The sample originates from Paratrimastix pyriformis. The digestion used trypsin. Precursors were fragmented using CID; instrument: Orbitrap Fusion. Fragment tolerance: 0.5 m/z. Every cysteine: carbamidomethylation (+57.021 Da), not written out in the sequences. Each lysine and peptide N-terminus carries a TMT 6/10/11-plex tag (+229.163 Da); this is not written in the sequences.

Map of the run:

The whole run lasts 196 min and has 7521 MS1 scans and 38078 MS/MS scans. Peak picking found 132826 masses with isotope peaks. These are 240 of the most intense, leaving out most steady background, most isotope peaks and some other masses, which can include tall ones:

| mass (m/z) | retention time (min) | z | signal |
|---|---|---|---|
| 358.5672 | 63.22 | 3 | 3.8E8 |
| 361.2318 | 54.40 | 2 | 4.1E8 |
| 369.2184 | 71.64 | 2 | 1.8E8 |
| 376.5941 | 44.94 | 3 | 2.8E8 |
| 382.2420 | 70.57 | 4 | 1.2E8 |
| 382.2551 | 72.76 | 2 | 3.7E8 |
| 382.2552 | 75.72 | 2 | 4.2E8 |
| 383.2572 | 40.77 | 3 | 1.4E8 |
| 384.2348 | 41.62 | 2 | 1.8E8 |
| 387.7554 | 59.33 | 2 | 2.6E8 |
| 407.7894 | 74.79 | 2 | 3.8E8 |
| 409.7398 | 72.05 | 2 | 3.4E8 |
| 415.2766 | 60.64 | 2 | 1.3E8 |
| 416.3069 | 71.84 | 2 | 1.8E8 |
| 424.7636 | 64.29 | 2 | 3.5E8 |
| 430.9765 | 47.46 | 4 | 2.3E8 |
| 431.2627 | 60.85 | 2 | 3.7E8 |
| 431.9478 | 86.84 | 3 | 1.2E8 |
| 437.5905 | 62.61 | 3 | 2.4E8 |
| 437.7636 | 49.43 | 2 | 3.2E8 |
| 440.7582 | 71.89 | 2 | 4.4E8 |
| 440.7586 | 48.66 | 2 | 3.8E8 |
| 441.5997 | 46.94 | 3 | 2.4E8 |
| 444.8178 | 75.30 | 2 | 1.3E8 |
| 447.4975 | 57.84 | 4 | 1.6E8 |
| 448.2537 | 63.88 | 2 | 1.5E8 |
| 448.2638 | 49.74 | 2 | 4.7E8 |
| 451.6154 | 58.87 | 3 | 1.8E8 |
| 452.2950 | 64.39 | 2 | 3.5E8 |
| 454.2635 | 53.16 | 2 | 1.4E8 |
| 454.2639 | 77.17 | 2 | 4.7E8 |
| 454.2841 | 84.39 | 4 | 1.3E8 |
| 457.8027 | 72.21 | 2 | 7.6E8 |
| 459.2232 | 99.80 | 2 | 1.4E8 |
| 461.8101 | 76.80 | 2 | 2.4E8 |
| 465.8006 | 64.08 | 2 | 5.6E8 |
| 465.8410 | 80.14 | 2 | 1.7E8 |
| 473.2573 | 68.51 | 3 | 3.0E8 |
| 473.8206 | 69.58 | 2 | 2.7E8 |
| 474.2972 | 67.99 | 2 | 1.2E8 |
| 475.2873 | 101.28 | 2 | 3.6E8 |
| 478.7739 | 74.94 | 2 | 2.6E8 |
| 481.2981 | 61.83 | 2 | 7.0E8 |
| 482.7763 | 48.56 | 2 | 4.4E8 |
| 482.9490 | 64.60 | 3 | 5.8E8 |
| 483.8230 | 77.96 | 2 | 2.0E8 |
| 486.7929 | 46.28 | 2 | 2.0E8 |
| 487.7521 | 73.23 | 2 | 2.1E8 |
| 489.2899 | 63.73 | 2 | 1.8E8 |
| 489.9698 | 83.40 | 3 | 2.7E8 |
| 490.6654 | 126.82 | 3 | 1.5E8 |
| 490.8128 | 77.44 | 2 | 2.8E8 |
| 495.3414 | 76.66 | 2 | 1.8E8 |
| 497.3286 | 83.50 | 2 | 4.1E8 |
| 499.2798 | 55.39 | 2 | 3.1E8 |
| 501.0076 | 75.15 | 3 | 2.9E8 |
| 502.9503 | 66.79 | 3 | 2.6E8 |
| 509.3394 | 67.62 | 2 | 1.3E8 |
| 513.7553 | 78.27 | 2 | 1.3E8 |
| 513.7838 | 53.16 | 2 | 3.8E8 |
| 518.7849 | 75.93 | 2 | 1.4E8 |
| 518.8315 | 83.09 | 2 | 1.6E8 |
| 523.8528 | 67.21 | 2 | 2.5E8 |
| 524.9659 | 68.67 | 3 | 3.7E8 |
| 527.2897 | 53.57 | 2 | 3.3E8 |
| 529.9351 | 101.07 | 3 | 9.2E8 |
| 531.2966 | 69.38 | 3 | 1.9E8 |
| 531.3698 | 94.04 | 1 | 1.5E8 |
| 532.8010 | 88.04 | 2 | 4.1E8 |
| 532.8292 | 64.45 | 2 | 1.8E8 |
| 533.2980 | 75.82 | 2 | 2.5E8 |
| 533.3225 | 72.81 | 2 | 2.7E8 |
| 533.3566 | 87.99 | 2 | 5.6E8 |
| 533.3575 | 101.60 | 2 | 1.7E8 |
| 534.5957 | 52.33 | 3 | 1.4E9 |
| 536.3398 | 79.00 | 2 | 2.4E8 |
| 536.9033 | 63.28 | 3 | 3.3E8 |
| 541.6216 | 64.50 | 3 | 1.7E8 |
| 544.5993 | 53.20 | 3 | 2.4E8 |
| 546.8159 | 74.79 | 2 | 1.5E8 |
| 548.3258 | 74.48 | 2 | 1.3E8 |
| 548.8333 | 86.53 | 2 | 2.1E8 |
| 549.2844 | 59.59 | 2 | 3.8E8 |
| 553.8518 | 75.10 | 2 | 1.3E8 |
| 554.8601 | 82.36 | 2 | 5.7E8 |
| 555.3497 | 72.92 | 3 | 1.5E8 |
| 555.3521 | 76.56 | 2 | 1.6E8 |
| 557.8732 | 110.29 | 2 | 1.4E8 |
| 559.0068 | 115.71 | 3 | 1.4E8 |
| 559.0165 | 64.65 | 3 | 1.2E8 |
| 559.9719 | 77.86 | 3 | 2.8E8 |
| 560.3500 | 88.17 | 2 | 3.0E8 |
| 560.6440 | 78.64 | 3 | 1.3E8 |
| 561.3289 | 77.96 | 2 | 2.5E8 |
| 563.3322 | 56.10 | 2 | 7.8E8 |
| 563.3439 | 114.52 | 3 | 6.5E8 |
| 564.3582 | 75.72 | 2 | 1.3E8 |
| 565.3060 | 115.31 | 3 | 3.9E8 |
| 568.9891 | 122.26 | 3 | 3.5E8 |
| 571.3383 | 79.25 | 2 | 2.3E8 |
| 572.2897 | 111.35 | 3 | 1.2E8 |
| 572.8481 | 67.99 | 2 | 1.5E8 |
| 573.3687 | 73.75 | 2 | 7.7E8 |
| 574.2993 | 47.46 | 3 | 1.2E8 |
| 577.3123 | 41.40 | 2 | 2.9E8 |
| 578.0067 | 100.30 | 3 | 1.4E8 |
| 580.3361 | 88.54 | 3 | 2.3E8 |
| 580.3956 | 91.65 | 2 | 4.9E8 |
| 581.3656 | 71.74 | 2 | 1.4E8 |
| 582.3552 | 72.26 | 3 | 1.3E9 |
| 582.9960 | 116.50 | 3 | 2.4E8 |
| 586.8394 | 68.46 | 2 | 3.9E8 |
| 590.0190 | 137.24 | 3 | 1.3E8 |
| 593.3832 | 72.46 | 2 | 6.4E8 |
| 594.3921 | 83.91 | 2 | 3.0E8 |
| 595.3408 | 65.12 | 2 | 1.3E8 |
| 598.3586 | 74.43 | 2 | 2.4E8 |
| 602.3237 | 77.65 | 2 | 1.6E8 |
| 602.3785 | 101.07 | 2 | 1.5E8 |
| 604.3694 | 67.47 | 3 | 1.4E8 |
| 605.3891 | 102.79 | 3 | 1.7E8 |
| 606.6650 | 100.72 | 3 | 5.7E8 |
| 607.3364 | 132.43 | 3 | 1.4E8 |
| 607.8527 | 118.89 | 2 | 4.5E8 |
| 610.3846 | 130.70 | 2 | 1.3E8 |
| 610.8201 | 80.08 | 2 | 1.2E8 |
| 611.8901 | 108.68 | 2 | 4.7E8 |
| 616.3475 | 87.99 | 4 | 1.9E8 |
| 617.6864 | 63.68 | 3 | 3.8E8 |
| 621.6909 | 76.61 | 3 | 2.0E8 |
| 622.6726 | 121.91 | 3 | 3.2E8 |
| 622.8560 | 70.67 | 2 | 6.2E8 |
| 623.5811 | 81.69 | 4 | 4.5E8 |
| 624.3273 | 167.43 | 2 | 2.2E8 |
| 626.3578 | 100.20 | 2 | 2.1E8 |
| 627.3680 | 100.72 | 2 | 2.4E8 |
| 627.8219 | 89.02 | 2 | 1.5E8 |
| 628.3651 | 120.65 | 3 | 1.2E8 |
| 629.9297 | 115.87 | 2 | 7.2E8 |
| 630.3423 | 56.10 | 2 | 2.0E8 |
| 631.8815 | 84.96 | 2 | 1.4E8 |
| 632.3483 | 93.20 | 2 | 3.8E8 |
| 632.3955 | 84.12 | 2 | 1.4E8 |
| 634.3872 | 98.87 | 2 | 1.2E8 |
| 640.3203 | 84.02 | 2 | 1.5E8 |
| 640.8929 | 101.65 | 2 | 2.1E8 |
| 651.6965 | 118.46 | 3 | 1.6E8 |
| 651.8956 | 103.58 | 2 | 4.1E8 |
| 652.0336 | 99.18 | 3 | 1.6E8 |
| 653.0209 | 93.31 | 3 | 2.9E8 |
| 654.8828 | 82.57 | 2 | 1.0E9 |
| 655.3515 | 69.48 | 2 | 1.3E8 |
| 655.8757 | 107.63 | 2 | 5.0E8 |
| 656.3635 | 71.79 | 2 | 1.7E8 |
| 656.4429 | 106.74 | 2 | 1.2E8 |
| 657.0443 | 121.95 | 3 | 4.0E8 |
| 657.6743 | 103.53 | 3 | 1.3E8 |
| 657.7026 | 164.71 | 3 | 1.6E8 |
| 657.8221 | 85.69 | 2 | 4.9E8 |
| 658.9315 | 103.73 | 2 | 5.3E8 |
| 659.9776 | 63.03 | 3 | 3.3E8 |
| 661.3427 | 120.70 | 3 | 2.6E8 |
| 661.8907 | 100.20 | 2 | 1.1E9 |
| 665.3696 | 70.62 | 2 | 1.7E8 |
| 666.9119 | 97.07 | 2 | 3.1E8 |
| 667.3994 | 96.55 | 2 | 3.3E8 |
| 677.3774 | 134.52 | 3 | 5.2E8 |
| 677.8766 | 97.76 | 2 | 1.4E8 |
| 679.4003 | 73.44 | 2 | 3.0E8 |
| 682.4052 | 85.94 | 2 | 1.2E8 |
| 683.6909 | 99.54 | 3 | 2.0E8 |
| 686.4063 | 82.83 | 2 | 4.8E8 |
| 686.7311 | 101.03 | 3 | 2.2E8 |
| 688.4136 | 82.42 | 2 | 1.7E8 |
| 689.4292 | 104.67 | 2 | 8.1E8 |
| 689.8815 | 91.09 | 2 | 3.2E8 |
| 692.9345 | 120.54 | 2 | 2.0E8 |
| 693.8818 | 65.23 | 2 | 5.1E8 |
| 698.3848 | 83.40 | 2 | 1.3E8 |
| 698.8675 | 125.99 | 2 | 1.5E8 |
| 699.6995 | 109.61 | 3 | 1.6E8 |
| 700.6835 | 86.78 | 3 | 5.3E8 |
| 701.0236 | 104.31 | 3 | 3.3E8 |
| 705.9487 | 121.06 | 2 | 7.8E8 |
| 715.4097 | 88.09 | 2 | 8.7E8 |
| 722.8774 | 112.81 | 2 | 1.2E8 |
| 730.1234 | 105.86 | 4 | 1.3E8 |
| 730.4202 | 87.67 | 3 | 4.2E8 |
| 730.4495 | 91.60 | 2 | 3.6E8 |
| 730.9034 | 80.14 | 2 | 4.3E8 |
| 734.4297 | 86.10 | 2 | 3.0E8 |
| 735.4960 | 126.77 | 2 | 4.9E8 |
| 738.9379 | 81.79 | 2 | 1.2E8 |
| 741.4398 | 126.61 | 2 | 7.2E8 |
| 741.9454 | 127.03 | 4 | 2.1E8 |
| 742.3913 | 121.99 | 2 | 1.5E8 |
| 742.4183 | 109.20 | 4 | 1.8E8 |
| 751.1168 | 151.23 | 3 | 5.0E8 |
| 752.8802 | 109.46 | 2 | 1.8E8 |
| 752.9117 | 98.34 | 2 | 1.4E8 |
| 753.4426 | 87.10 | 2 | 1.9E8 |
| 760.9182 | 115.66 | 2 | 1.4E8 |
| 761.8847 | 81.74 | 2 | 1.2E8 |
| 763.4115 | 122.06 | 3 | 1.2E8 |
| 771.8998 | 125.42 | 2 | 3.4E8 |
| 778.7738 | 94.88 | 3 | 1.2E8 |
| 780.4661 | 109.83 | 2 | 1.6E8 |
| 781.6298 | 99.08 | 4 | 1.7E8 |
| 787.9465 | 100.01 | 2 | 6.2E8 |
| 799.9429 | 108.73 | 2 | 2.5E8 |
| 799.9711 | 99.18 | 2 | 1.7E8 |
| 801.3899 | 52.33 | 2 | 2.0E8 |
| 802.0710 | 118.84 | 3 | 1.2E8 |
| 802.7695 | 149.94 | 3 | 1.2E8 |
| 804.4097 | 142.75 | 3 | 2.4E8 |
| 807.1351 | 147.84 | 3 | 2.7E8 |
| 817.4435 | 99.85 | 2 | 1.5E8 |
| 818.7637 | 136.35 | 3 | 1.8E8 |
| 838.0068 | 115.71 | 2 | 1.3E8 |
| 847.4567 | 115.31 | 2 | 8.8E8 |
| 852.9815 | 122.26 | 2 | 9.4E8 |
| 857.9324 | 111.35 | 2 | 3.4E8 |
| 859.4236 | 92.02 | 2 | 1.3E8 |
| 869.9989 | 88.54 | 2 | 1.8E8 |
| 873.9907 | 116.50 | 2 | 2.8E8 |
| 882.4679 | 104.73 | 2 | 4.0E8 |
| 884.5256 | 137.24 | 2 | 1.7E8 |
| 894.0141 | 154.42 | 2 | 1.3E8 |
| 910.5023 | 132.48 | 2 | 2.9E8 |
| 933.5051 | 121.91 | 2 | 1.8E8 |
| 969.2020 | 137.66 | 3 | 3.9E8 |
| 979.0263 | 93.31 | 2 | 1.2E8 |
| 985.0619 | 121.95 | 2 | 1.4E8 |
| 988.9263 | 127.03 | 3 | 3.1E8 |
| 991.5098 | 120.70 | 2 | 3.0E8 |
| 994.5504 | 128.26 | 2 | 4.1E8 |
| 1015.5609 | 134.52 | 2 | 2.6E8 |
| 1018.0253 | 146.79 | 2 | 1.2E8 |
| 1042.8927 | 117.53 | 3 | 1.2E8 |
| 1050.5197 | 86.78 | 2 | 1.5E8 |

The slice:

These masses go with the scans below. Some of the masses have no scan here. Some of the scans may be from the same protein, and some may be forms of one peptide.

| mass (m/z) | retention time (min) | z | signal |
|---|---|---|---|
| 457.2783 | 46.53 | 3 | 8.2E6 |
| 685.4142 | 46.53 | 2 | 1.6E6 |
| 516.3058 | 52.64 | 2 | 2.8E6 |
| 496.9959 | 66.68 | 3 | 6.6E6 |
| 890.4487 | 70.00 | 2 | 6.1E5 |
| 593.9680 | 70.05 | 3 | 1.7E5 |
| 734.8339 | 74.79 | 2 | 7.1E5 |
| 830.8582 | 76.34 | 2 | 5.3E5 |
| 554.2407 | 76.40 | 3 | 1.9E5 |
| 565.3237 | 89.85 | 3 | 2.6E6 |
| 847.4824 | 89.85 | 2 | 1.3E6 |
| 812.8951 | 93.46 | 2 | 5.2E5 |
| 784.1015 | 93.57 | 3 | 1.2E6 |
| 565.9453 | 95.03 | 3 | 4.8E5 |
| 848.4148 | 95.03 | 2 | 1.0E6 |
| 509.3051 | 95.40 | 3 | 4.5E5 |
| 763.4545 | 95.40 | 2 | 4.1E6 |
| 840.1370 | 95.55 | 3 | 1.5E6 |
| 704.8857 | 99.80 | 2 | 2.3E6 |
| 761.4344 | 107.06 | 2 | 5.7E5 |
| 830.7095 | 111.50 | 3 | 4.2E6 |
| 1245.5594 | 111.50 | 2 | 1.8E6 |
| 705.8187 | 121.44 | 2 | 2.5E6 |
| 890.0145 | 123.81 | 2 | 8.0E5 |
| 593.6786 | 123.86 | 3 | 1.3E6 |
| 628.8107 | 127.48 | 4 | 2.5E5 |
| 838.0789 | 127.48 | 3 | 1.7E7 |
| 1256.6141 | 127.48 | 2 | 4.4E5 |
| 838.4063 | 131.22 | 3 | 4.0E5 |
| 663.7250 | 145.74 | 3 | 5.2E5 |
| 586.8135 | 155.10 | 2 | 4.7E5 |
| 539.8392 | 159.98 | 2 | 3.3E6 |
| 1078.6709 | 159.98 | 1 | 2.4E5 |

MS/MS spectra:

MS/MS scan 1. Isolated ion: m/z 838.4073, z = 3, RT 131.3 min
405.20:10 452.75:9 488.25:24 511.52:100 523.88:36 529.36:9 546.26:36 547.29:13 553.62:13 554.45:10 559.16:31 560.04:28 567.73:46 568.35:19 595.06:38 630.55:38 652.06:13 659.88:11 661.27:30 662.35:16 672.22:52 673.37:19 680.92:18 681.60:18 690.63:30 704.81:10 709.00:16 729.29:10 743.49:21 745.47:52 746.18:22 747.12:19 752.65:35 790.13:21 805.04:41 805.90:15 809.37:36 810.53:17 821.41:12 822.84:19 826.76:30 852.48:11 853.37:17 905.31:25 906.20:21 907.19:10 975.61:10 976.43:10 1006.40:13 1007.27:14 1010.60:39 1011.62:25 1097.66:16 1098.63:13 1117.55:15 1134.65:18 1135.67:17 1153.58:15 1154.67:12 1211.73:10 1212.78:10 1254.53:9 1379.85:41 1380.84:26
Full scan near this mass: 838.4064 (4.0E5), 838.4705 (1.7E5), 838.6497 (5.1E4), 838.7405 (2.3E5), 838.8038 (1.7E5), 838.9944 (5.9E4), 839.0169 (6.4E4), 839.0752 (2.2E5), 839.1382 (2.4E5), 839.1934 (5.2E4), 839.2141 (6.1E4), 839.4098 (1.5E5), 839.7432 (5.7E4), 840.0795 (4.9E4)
Fragment assignments: none
Candidates, best first: not identified

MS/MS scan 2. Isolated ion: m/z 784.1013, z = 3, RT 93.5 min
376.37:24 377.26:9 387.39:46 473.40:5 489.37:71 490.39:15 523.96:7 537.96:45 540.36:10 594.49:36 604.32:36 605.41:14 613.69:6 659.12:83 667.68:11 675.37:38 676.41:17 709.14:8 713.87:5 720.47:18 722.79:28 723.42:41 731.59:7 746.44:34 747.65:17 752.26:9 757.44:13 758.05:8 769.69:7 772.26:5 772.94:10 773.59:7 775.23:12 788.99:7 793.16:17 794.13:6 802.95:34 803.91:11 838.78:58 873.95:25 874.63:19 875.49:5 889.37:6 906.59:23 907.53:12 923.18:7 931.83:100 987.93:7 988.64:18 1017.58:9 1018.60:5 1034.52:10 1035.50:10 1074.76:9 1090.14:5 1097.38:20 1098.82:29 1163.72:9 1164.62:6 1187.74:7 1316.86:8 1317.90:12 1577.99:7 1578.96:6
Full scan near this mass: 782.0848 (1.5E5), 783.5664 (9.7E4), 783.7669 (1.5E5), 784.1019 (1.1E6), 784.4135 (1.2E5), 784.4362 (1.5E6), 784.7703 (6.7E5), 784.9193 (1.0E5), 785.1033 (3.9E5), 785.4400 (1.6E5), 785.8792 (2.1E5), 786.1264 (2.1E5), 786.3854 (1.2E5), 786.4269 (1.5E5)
Fragment assignments: y1 376.37 | y2 489.37 | y3 604.32 | y4 675.37 | y5 746.44 | y6 906.59 | y7 1034.52 | y8 1163.72 | y12 1577.99 | b3 773.59 | b3^2 387.39 | b4 874.63 | b5^2 473.40 | b6 1074.76 | b6^2 537.96 | b7 1187.74 | b7^2 594.49 | b8 1316.86 | b8^2 659.12 | b9^2 722.79 | b10^2 802.95 | b11^2 838.78 | b12^2 873.95 | b13^2 931.83 | b14^2 987.93 | y6-NH3 889.37 | b9-H2O^2 713.87 | y1 isotope 377.26 | y2 isotope 490.39 | y3 isotope 605.41 | y4 isotope 676.41 | b4 isotope 875.49 | y6 isotope 907.53 | y8 isotope 1164.62 | y12 isotope 1578.96
Candidates, best first:
#1 AKDTAELEQCAADLK | very high, 99%
From: Bromodomain adjacent to zinc finger domain protein 1A (PAPYR_677, A0ABQ8UU62)

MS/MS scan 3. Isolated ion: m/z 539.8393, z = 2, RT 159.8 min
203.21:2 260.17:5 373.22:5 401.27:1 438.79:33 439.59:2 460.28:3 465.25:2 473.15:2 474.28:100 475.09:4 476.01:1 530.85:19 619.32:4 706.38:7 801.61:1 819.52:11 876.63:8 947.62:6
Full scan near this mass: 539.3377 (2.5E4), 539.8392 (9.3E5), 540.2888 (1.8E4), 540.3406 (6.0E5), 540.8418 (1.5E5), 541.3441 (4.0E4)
Fragment assignments: y2 203.21 | y3 260.17 | y4 373.22 | y5 460.28 | b3 619.32 | b4 706.38 | b5 819.52 | b6 876.63 | b7 947.62 | p-H2O^2 530.85
Candidates, best first:
#1 YLLSIGAL | very high, 99%
From: Ankyrin repeat protein (PAPYR_10338, A0ABQ8U654)

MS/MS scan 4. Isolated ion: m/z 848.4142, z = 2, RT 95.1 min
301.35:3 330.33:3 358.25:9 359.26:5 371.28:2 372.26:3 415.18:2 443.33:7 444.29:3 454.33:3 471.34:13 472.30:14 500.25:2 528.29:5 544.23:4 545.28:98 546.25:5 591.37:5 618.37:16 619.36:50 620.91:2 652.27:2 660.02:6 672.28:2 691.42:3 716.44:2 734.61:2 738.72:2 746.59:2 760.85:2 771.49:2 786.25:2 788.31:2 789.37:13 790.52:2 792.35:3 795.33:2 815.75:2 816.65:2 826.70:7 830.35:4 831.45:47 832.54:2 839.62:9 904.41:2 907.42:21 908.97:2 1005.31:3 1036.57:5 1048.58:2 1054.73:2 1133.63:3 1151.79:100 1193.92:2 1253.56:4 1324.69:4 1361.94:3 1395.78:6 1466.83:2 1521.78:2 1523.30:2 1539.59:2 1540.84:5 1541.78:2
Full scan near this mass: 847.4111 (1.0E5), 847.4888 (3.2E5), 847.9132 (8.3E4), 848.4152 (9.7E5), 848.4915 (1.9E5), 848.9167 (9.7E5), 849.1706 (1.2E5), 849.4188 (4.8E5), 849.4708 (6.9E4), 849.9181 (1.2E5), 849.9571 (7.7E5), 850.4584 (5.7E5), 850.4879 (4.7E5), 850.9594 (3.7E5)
Fragment assignments: y4 545.28 | y6 789.37 | y8 1005.31 | y10 1253.56 | y11 1324.69 | y12 1395.78 | b1 301.35 | b2 372.26 | b3 443.33 | b4 544.23 | b5 691.42 | b6 792.35 | b7 907.42 | b8 1036.57 | b9 1151.79 | b11 1361.94 | y4-NH3 528.29 | y10-H2O^2 618.37 | b9-H2O 1133.63 | p-H2O^2 839.62 | b3 isotope 444.29 | y4 isotope 546.25 | y6 isotope 790.52
Candidates, best first:
#1 AAATFTDEDPLCR | very high, 99%
From: Ankyrin repeat protein (PAPYR_10338, A0ABQ8U654)

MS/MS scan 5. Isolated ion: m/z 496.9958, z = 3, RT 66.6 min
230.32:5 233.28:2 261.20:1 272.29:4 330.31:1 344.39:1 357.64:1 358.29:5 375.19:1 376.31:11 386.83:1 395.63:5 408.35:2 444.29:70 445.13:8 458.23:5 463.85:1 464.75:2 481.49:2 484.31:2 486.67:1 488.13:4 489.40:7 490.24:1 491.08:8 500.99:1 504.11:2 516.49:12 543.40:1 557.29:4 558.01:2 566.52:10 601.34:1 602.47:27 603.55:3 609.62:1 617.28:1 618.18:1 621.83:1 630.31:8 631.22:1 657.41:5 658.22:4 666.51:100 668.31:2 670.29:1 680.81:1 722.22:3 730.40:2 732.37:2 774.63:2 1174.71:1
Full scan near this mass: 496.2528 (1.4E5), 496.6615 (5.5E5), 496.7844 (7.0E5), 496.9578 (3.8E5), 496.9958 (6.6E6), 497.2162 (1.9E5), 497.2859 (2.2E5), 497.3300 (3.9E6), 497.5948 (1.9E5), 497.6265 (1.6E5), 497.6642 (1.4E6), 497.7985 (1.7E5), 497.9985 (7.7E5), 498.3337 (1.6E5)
Fragment assignments: none
Candidates, best first: unassigned

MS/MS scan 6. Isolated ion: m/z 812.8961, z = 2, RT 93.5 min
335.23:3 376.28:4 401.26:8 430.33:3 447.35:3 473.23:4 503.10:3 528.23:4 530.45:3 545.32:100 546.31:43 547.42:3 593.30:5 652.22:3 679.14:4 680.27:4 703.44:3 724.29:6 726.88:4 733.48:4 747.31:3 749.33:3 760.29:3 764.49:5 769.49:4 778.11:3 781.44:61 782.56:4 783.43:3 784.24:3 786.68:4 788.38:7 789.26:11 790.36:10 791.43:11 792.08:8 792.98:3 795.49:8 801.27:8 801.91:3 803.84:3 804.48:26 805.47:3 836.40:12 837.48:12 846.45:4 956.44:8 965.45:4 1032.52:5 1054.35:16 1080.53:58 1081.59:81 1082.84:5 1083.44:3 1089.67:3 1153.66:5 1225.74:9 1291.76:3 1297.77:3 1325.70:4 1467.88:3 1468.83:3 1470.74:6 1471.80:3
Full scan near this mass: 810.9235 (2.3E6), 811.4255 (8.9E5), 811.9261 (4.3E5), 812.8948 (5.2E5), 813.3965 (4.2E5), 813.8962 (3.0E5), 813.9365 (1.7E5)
Compared with scan 4, this peptide measures about 71.04 Da lighter. Shared peaks include that scan's y4 and y6. Shifted by that mass: scan 4's b4 to 473.23 (b3 here), b7 to 836.40 (b6 here), b8 to 965.45 (b7 here), b9 to 1080.53 (b8 here).
Fragment assignments: y2 335.23 | y4 545.32 | y6 789.26 | b3 473.23 | b6 836.40 | b7 965.45 | b8 1080.53 | y3-H2O 430.33 | y4-NH3 528.23 | b5-H2O 703.44 | p-H2O^2 803.84 | y4 isotope 546.31
Candidates, best first:
#1 AATFTDEDPLCR | high, 95%
From: Ankyrin repeat protein (PAPYR_10338, A0ABQ8U654)

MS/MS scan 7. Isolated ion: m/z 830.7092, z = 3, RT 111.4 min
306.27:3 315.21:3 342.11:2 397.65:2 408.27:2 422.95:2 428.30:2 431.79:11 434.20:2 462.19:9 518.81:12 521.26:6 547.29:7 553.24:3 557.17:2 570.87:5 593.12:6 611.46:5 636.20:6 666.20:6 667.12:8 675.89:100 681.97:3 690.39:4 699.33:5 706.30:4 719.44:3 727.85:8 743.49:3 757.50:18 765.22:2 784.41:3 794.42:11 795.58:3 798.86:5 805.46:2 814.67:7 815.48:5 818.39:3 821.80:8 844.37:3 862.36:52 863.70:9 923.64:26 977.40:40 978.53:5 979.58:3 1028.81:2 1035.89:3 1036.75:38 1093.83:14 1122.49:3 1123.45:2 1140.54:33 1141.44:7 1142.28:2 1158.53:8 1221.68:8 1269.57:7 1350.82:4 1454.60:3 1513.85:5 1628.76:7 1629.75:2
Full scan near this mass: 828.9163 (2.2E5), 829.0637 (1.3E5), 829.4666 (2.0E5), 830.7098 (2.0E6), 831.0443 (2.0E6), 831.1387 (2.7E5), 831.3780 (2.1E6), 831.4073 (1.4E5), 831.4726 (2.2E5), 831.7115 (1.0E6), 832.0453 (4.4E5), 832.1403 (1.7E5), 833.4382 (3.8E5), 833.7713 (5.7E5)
Fragment assignments: y2 306.27 | y3 434.20 | y4 521.26 | y5 636.20 | y6 765.22 | y7 862.36 | y7^2 431.79 | y8 977.40 | y9 1140.54 | y9^2 570.87 | y10 1269.57 | y11^2 699.33 | y12 1454.60 | y12^2 727.85 | y13^2 784.41 | b2 553.24 | b4 794.42 | b5 923.64 | b5^2 462.19 | b6 1036.75 | b6^2 518.81 | b8 1221.68 | b9 1350.82 | b9^2 675.89 | b10 1513.85 | b10^2 757.50 | b11 1628.76 | b12^2 863.70 | b17^2 1158.53 | y7-H2O 844.37 | y9-H2O 1122.49 | y11-H2O^2 690.39 | b9-H2O^2 667.12 | b4 isotope 795.58 | y8 isotope 978.53 | y9-H2O isotope 1123.45 | y9 isotope 1141.44 | b11 isotope 1629.75
Candidates, best first:
#1 YCIQELGQEYDPEDSQMR | very high, 99%
From: Ankyrin repeat protein (PAPYR_10338, A0ABQ8U654)

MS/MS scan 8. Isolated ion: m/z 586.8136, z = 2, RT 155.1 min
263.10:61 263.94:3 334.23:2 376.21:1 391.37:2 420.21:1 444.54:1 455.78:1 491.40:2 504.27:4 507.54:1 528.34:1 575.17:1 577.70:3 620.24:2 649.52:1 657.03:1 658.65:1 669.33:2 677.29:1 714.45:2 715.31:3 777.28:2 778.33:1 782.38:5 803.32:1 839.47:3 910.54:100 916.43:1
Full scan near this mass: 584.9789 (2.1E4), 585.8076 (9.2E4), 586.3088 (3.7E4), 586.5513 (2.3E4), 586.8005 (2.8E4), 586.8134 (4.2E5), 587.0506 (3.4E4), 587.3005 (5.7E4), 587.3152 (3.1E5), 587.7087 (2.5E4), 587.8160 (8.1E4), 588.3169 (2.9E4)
Fragment assignments: y2 263.10 | y3 334.23 | y4 391.37 | y5 504.27 | b3 669.33 | b4 782.38 | b5 839.47 | b6 910.54 | p-H2O^2 577.70
Candidates, best first:
#1 EFYLGAPF | very high, 98%
From: Bromodomain adjacent to zinc finger domain protein 1A (PAPYR_677, A0ABQ8UU62)

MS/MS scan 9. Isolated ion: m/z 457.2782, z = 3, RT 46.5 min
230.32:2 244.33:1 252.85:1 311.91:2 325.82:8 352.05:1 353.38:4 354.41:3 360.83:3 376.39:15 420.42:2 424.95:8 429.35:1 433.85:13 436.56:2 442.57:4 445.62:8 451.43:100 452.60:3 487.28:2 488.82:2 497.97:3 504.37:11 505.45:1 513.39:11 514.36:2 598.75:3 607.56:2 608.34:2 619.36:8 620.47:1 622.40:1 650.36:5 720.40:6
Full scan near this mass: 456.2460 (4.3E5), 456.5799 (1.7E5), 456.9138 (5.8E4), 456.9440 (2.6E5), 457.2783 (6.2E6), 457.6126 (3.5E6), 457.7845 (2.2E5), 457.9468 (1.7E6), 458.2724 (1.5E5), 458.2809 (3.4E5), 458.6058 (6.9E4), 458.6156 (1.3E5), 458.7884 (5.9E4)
Fragment assignments: y2 504.37 | y3 619.36 | y4 720.40 | y4^2 360.83 | b3 513.39 | b4 650.36 | b4^2 325.82 | b6^2 433.85 | b7^2 497.97 | y2-NH3 487.28 | b6-H2O^2 424.95 | y1 or b5^2 376.39 | p-H2O^3 451.43 | y2 isotope 505.45 | b3 isotope 514.36 | y3 isotope 620.47
Candidates, best first:
#1 VIAHTDQK | very high, 99%
From: Ankyrin repeat protein (PAPYR_10338, A0ABQ8U654)

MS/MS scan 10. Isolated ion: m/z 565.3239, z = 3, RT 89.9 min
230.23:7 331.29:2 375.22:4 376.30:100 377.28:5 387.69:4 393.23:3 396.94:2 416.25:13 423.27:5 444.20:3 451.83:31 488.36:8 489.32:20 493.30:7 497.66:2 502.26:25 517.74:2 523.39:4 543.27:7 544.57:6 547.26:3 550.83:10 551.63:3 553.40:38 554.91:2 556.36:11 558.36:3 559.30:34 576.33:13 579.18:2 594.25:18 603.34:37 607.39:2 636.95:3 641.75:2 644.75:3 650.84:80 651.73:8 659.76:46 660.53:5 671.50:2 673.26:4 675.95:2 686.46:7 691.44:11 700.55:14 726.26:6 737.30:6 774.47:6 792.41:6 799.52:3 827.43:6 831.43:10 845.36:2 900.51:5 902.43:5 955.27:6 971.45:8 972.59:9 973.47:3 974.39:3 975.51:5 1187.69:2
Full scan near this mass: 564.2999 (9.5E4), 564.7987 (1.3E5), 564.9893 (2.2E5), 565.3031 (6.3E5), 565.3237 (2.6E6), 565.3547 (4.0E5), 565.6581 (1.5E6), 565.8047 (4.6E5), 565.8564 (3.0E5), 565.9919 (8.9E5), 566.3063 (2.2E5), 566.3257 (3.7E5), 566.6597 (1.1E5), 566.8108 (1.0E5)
Fragment assignments: y1 376.30 | y2 489.32 | y3 576.33 | y4 691.44 | y5 792.41 | b5 700.55 | b6 831.43 | b6^2 416.25 | b7 902.43 | b7^2 451.83 | b8^2 502.26 | b10^2 603.34 | b11^2 659.76 | y3-H2O 558.36 | y5-H2O 774.47 | b8-H2O^2 493.30 | b9-H2O^2 550.83 | b10-H2O^2 594.25 | b11-H2O^2 650.84 | p-H2O^3 559.30 | y1 isotope 377.28
Candidates, best first:
#1 QVATAMATDSLK | very high, 99%
From: Ankyrin repeat protein (PAPYR_10338, A0ABQ8U654)

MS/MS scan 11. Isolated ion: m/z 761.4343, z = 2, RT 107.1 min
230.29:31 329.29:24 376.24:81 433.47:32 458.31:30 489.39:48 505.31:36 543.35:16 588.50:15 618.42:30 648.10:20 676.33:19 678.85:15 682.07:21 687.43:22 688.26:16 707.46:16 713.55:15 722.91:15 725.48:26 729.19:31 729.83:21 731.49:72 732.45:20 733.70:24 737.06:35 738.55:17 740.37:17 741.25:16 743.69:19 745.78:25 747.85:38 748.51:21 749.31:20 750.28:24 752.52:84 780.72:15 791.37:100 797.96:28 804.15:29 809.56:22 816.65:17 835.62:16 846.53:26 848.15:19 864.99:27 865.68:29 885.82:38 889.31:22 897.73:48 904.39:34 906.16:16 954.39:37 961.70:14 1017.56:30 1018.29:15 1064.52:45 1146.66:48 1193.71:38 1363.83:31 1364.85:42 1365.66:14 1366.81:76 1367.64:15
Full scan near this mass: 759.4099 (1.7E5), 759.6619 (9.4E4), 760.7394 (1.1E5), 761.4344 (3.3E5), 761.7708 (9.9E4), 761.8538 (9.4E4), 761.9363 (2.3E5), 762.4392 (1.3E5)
Fragment assignments: y1 376.24 | y2 505.31 | y3 618.42 | y4 731.49 | y5 846.53 | y6^2 489.39 | y7 1064.52 | y8 1193.71 | b1 329.29 | b2 458.31 | b4 676.33 | b5 791.37 | b6 904.39 | b7 1017.56 | b8 1146.66 | y8-H2O^2 588.50 | p-H2O^2 752.52 | y4 isotope 732.45
Candidates, best first:
#1 VESMDLIEK | very high, 99%
From: Ankyrin repeat protein (PAPYR_10338, A0ABQ8U654)

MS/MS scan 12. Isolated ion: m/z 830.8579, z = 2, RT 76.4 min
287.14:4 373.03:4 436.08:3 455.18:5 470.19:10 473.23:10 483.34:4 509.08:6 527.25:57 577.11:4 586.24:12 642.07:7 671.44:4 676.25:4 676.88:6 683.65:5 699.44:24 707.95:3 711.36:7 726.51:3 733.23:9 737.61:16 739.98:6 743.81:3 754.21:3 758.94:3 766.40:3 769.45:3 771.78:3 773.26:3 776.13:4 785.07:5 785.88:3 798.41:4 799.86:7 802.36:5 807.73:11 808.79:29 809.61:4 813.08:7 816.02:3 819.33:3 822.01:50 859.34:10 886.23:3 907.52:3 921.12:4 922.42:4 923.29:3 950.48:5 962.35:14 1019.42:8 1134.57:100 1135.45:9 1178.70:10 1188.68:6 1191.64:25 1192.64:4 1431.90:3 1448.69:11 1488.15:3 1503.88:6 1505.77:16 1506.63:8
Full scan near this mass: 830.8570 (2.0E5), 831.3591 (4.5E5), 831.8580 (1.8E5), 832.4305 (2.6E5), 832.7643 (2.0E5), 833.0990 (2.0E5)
Fragment assignments: y3 373.03 | y4 470.19 | y5 527.25 | y7 802.36 | y8 962.35 | b1 287.14 | b3 473.23 | b4 586.24 | b5 699.44 | b6 859.34 | b7 1019.42 | b8 1134.57 | b9 1191.64 | b11 1448.69 | b12 1505.77 | b3-H2O 455.18 | a5 671.44 | p-H2O^2 822.01 | b8 isotope 1135.45 | b9 isotope 1192.64 | b12 isotope 1506.63
Candidates, best first:
#1 GGELLCCDGPCGH | very high, 99%
From: Bromodomain adjacent to zinc finger domain protein 1A (PAPYR_677, A0ABQ8UU62)

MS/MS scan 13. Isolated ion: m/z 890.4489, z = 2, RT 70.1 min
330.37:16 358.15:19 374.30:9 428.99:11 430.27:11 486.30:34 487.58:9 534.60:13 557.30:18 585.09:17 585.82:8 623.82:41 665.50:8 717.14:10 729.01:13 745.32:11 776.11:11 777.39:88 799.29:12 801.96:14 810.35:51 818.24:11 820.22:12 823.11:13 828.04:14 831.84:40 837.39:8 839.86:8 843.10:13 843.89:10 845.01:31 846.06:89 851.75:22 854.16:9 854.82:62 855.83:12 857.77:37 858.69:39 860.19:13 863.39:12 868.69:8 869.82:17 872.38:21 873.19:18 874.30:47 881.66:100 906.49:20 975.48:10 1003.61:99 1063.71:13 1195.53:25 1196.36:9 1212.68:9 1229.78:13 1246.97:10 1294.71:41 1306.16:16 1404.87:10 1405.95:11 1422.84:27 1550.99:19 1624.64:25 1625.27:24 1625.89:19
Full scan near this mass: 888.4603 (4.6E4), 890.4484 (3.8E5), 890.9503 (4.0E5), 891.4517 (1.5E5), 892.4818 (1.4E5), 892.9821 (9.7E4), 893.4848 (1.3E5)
Fragment assignments: y7 777.39 | y8 906.49 | y10 1195.53 | y11 1294.71 | y12 1422.84 | b1 358.15 | b2 486.30 | b4 745.32 | b5 874.30 | b6 1003.61 | b8^2 623.82 | b10^2 729.01 | b11^2 810.35 | b12^2 846.06 | a1 330.37 | a3 557.30 | p-H2O^2 881.66 | y10 isotope 1196.36
Candidates, best first:
#1 QQVCEESRPLYAA | very high, 99%
From: Ankyrin repeat protein (PAPYR_10338, A0ABQ8U654)

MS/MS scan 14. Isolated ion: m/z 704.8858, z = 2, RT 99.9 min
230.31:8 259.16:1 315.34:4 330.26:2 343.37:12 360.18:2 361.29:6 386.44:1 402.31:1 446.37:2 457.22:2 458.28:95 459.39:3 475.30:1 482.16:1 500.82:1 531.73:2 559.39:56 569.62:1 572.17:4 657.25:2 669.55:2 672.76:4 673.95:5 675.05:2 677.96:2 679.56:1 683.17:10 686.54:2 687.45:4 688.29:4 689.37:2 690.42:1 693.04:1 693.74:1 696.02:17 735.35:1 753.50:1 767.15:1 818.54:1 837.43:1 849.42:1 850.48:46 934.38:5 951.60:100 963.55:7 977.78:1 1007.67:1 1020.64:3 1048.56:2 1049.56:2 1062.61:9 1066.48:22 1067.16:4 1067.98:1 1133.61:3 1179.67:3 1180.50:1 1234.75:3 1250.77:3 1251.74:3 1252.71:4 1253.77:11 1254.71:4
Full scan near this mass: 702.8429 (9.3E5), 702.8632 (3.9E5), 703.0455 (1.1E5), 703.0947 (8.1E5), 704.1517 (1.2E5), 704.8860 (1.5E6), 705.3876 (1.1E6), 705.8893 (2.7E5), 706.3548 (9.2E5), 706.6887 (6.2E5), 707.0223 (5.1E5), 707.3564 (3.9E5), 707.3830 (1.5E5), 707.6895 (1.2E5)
Fragment assignments: y4 446.37 | y5 559.39 | y8 951.60 | y9 1066.48 | b1 343.37 | b2 458.28 | b3 572.17 | b5 850.48 | b6 963.55 | b7 1062.61 | b8 1133.61 | b9 1234.75 | y3-NH3 330.26 | y8-NH3 934.38 | y9-H2O 1048.56 | a1 315.34 | p-H2O^2 696.02 | b2 isotope 459.39
Candidates, best first:
#1 LN[Deamidated]NYDLVATR | very high, 98%
From: Ankyrin repeat protein (PAPYR_10338, A0ABQ8U654)

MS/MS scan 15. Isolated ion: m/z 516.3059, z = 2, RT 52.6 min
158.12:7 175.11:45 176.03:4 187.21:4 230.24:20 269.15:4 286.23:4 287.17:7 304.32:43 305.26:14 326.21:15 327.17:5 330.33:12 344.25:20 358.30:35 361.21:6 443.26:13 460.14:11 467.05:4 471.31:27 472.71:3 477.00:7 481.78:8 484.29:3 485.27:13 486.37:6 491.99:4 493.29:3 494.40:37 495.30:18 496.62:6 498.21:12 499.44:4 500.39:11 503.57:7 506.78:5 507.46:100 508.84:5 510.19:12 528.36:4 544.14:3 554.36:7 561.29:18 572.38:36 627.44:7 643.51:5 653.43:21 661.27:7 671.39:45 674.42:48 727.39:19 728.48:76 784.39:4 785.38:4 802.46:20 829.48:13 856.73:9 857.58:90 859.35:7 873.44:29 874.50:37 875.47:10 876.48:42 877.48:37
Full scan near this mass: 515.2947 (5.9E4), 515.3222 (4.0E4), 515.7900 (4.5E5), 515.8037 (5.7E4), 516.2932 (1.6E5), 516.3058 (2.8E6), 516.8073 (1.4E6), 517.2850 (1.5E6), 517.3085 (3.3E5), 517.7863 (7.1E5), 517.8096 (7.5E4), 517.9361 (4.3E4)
Fragment assignments: y1 175.11 | y2 304.32 | y3 361.21 | y4 460.14 | y5 561.29 | y6 674.42 | b1 358.30 | b2 471.31 | b3 572.38 | b4 671.39 | b5 728.48 | b6 857.58 | y1-NH3 158.12 | y2-H2O 286.23 | y2-NH3 287.17 | y3-NH3 344.25 | b3-H2O 554.36 | b4-H2O 653.43 | a1 330.33 | a6 829.48 | a2 or y4-NH3 443.26 | p-H2O^2 507.46
Candidates, best first:
#1 QLTVGER | high, 95%
From: Bromodomain adjacent to zinc finger domain protein 1A (PAPYR_677, A0ABQ8UU62)

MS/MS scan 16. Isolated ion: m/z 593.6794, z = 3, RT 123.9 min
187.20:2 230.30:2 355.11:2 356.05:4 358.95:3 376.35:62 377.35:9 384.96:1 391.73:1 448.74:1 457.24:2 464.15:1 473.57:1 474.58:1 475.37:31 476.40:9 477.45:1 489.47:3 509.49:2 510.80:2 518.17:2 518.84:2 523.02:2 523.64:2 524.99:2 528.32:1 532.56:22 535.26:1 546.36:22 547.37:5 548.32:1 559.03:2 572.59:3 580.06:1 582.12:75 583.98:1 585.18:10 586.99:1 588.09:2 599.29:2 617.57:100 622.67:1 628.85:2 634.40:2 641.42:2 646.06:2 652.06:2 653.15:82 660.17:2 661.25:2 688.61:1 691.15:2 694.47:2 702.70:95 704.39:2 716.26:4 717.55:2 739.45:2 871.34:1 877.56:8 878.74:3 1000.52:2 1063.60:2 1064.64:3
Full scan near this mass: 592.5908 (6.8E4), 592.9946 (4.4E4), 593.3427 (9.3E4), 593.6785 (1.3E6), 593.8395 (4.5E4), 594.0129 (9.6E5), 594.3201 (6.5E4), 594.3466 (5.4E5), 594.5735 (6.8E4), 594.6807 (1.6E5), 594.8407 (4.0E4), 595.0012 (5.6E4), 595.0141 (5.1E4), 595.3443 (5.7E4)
Fragment assignments: y1 376.35 | y2 475.37 | y3 546.36 | y5^2 358.95 | b7 877.56 | b8 1063.60 | b8^2 532.56 | b9^2 582.12 | b11^2 653.15 | b12^2 702.70 | y4 or b10^2 617.57 | y1 isotope 377.35 | y2 isotope 476.40 | y3 isotope 547.37 | b7 isotope 878.74
Candidates, best first:
#1 YAAVGADWVAAVK | very high, 99%
From: Ankyrin repeat protein (PAPYR_10338, A0ABQ8U654)

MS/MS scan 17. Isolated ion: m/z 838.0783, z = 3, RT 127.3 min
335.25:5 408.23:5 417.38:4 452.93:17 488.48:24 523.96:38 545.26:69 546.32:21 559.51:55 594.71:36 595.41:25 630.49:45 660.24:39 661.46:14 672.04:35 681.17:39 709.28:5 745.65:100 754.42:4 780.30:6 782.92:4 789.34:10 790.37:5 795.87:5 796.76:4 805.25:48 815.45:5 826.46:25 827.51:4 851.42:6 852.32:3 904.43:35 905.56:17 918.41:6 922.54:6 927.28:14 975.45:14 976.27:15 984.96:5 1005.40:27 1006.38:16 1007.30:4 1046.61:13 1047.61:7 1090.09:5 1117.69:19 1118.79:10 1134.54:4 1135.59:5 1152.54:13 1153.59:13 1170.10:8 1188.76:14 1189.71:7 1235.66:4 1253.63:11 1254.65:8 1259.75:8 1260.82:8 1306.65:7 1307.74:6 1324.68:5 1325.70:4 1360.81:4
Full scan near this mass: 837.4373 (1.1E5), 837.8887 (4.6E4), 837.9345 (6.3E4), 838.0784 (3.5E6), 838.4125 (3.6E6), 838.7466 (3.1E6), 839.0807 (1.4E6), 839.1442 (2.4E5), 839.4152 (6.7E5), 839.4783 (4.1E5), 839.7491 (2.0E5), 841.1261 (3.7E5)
Against scan 4, this peptide measures about 816.40 Da heavier. Recurring here: that scan's y4, y6, y8, y10 and y11. Shifted by that mass: scan 4's b1 to 1117.69 (b11 here), b2 to 1188.76 (b12 here), b3 to 1259.75 (b13 here), b4 to 1360.81 (b14 here).
Fragment assignments: y2 335.25 | y4 545.26 | y5 660.24 | y6 789.34 | y8 1005.40 | y9 1152.54 | y10 1253.63 | y11 1324.68 | b9^2 488.48 | b10 1046.61 | b10^2 523.96 | b11 1117.69 | b11^2 559.51 | b12 1188.76 | b12^2 594.71 | b13 1259.75 | b13^2 630.49 | b14 1360.81 | b14^2 681.17 | b15^2 754.42 | b18^2 927.28 | y9-H2O 1134.54 | b7-H2O 815.45 | b14-H2O^2 672.04 | b15-H2O^2 745.65 | y7^2 or b8^2 452.93 | y15^2 or b16^2 805.25 | b8 or y7 904.43 | b9 or b19-H2O^2 975.45 | y6 isotope 790.37 | y8 isotope 1006.38 | b10 isotope 1047.61 | b11 isotope 1118.79 | b12 isotope 1189.71 | y10 isotope 1254.65 | b13 isotope 1260.82 | y11 isotope 1325.70
Candidates, best first:
#1 TATATSAAAAAAATFTDEDPLCR | very high, 99%
From: Ankyrin repeat protein (PAPYR_10338, A0ABQ8U654)

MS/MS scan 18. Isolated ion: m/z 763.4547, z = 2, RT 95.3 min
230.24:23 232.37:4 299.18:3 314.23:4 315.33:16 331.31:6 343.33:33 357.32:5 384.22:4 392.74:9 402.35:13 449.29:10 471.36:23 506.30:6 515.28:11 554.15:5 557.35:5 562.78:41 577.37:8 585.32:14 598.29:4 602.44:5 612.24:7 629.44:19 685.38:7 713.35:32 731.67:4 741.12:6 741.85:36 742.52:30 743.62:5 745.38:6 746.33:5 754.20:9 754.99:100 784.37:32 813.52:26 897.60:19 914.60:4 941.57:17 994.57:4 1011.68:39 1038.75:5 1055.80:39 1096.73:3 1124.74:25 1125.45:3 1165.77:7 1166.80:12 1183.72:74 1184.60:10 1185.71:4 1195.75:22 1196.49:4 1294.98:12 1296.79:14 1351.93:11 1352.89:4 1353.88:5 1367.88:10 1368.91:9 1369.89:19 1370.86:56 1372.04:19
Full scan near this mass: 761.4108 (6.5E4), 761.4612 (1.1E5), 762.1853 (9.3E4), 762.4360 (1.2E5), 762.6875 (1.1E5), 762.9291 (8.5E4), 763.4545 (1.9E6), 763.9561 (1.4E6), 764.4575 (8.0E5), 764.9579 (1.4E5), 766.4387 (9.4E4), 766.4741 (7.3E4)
Fragment assignments: y2 232.37 | y3 331.31 | y4 402.35 | y5 515.28 | y6 629.44 | y7 742.52 | y8 813.52 | y9 941.57 | y10 1055.80 | y11 1183.72 | b1 343.33 | b2 471.36 | b3 585.32 | b4 713.35 | b5 784.37 | b6 897.60 | b7 1011.68 | b8 1124.74 | b9 1195.75 | b11 1351.93 | y3-NH3 314.23 | y4-H2O 384.22 | y10-NH3 1038.75 | y11-H2O 1165.77 | b7-NH3 994.57 | a1 315.33 | a3 557.35 | a4 685.38 | a8 1096.73 | y7 isotope 743.62 | y11 isotope 1184.60 | b11 isotope 1352.89
Candidates, best first:
#1 IQNQALNIAVGR | very high, 99%
From: Ankyrin repeat protein (PAPYR_10338, A0ABQ8U654)

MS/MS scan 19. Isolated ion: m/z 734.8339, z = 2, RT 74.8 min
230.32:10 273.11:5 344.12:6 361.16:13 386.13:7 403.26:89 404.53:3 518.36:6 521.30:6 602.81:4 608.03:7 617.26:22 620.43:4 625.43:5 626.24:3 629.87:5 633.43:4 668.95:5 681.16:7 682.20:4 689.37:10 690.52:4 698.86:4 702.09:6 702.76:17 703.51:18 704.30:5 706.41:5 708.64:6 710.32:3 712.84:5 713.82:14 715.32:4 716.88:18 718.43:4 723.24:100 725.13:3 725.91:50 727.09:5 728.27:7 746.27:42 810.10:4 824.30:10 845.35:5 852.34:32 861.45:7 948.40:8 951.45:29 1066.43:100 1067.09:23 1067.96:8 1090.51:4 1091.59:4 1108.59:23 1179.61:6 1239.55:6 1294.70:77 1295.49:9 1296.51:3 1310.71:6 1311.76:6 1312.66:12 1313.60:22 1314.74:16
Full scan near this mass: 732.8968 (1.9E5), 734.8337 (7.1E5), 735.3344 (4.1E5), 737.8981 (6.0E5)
Fragment assignments: y3 403.26 | y4 518.36 | y5 617.26 | y6 746.27 | y7 861.45 | y8 948.40 | y9 1108.59 | b1 361.16 | b2 521.30 | b4 723.24 | b5 852.34 | b6 951.45 | b7 1066.43 | b8 1179.61 | b9 1294.70 | y2-NH3 273.11 | y3-NH3 386.13 | y6-H2O 728.27 | y9-H2O 1090.51 | a5 824.30 | p-H2O^2 725.91
Candidates, best first:
#1 MCSDEVDLDR | very high, 99%
From: Flavin reductase like domain-containing protein (PAPYR_941, A0ABQ8UT73)

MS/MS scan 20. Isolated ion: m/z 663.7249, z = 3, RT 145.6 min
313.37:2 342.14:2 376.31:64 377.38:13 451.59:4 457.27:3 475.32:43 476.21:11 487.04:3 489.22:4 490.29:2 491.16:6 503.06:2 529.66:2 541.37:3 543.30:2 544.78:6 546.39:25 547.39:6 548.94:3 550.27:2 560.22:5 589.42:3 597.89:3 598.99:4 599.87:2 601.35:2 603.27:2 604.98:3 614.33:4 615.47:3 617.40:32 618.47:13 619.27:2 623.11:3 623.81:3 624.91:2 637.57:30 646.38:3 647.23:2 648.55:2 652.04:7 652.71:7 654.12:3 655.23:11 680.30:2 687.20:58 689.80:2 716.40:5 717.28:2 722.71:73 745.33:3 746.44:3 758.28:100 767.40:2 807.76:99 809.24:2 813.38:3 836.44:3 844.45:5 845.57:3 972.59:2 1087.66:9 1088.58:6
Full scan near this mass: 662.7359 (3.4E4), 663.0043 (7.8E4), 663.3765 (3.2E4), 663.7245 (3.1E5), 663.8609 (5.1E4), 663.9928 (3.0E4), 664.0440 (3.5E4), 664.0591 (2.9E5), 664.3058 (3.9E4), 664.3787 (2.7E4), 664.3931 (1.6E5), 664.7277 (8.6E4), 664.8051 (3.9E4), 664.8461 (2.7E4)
Against scan 16, this peptide measures about 210.14 Da heavier. The peaks in common include scan 16's y1, y2 and y3. Shifted by that mass, divided by the ion's charge: that scan's b7 to 1087.66 (b9 here), b8^2 to 637.57 (b10^2 here), b9^2 to 687.20 (b11^2 here), b11^2 to 758.28 (b13^2 here), b12^2 to 807.76 (b14^2 here).
Fragment assignments: y1 376.31 | y2 475.32 | y3 546.39 | y4 617.40 | y5 716.40 | b3 603.27 | b5 745.33 | b6 844.45 | b8 972.59 | b9 1087.66 | b10^2 637.57 | b11^2 687.20 | b12^2 722.71 | b13^2 758.28 | b14^2 807.76 | y2-H2O 457.27 | y1 isotope 377.38 | y2 isotope 476.21 | y3 isotope 547.39 | y4 isotope 618.47 | y5 isotope 717.28 | b6 isotope 845.57
Candidates, best first:
#1 PLYAAVGADWVAAVK | very high, 99%
From: Ankyrin repeat protein (PAPYR_10338, A0ABQ8U654)

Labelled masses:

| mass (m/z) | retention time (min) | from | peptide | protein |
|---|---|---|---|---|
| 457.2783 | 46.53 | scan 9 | VIAHTDQK | Ankyrin repeat protein (A0ABQ8U654) |
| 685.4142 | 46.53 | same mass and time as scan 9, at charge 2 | VIAHTDQK | Ankyrin repeat protein (A0ABQ8U654) |
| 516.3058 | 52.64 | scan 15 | QLTVGER | Bromodomain adjacent to zinc finger domain protein 1A (A0ABQ8UU62) |
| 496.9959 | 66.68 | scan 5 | unassigned | - |
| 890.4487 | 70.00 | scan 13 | QQVCEESRPLYAA | Ankyrin repeat protein (A0ABQ8U654) |
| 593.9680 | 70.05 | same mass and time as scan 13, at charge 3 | QQVCEESRPLYAA | Ankyrin repeat protein (A0ABQ8U654) |
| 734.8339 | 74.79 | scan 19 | MCSDEVDLDR | Flavin reductase like domain-containing protein (A0ABQ8UT73) |
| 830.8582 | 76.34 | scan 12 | GGELLCCDGPCGH | Bromodomain adjacent to zinc finger domain protein 1A (A0ABQ8UU62) |
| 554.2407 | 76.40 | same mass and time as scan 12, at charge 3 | GGELLCCDGPCGH | Bromodomain adjacent to zinc finger domain protein 1A (A0ABQ8UU62) |
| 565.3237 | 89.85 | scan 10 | QVATAMATDSLK | Ankyrin repeat protein (A0ABQ8U654) |
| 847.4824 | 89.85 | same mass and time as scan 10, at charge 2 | QVATAMATDSLK | Ankyrin repeat protein (A0ABQ8U654) |
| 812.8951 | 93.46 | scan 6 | AATFTDEDPLCR | Ankyrin repeat protein (A0ABQ8U654) |
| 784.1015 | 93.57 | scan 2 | AKDTAELEQCAADLK | Bromodomain adjacent to zinc finger domain protein 1A (A0ABQ8UU62) |
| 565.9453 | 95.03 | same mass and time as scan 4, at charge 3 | AAATFTDEDPLCR | Ankyrin repeat protein (A0ABQ8U654) |
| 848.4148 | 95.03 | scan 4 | AAATFTDEDPLCR | Ankyrin repeat protein (A0ABQ8U654) |
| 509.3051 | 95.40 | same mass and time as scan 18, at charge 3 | IQNQALNIAVGR | Ankyrin repeat protein (A0ABQ8U654) |
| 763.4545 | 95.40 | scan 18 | IQNQALNIAVGR | Ankyrin repeat protein (A0ABQ8U654) |
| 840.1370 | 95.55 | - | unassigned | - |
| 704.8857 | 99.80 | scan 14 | LN[Deamidated]NYDLVATR | Ankyrin repeat protein (A0ABQ8U654) |
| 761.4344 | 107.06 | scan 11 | VESMDLIEK | Ankyrin repeat protein (A0ABQ8U654) |
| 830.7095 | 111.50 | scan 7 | YCIQELGQEYDPEDSQMR | Ankyrin repeat protein (A0ABQ8U654) |
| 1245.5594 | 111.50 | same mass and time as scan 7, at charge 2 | YCIQELGQEYDPEDSQMR | Ankyrin repeat protein (A0ABQ8U654) |
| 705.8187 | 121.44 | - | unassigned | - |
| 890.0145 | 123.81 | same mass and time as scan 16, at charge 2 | YAAVGADWVAAVK | Ankyrin repeat protein (A0ABQ8U654) |
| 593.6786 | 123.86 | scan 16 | YAAVGADWVAAVK | Ankyrin repeat protein (A0ABQ8U654) |
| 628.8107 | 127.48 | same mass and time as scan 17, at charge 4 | TATATSAAAAAAATFTDEDPLCR | Ankyrin repeat protein (A0ABQ8U654) |
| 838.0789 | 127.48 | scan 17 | TATATSAAAAAAATFTDEDPLCR | Ankyrin repeat protein (A0ABQ8U654) |
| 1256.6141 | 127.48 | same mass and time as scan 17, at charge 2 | TATATSAAAAAAATFTDEDPLCR | Ankyrin repeat protein (A0ABQ8U654) |
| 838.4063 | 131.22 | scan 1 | unassigned | - |
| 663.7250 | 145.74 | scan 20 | PLYAAVGADWVAAVK | Ankyrin repeat protein (A0ABQ8U654) |
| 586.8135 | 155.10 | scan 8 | EFYLGAPF | Bromodomain adjacent to zinc finger domain protein 1A (A0ABQ8UU62) |
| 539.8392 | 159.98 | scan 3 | YLLSIGAL | Ankyrin repeat protein (A0ABQ8U654) |
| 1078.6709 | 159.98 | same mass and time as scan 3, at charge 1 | YLLSIGAL | Ankyrin repeat protein (A0ABQ8U654) |

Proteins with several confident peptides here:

- Scans 2, 8, 12 and 15: 4 peptides of Bromodomain adjacent to zinc finger domain protein 1A (PAPYR_677, A0ABQ8UU62). These scans cover residues 247-254, 979-991, 1056-1062 and 1116-1130 of its 1480 residues.
- Scans 3, 4, 6, 7, 9, 10, 11, 13, 14, 16, 17, 18 and 20: 13 peptides of Ankyrin repeat protein (PAPYR_10338, A0ABQ8U654). These scans cover residues 1341-1350, 1398-1409, 1419-1427, 1466-1473, 1653-1670, 1793-1815, 1836-1847, 1986-2008 and 2174-2181 of its 2194 residues.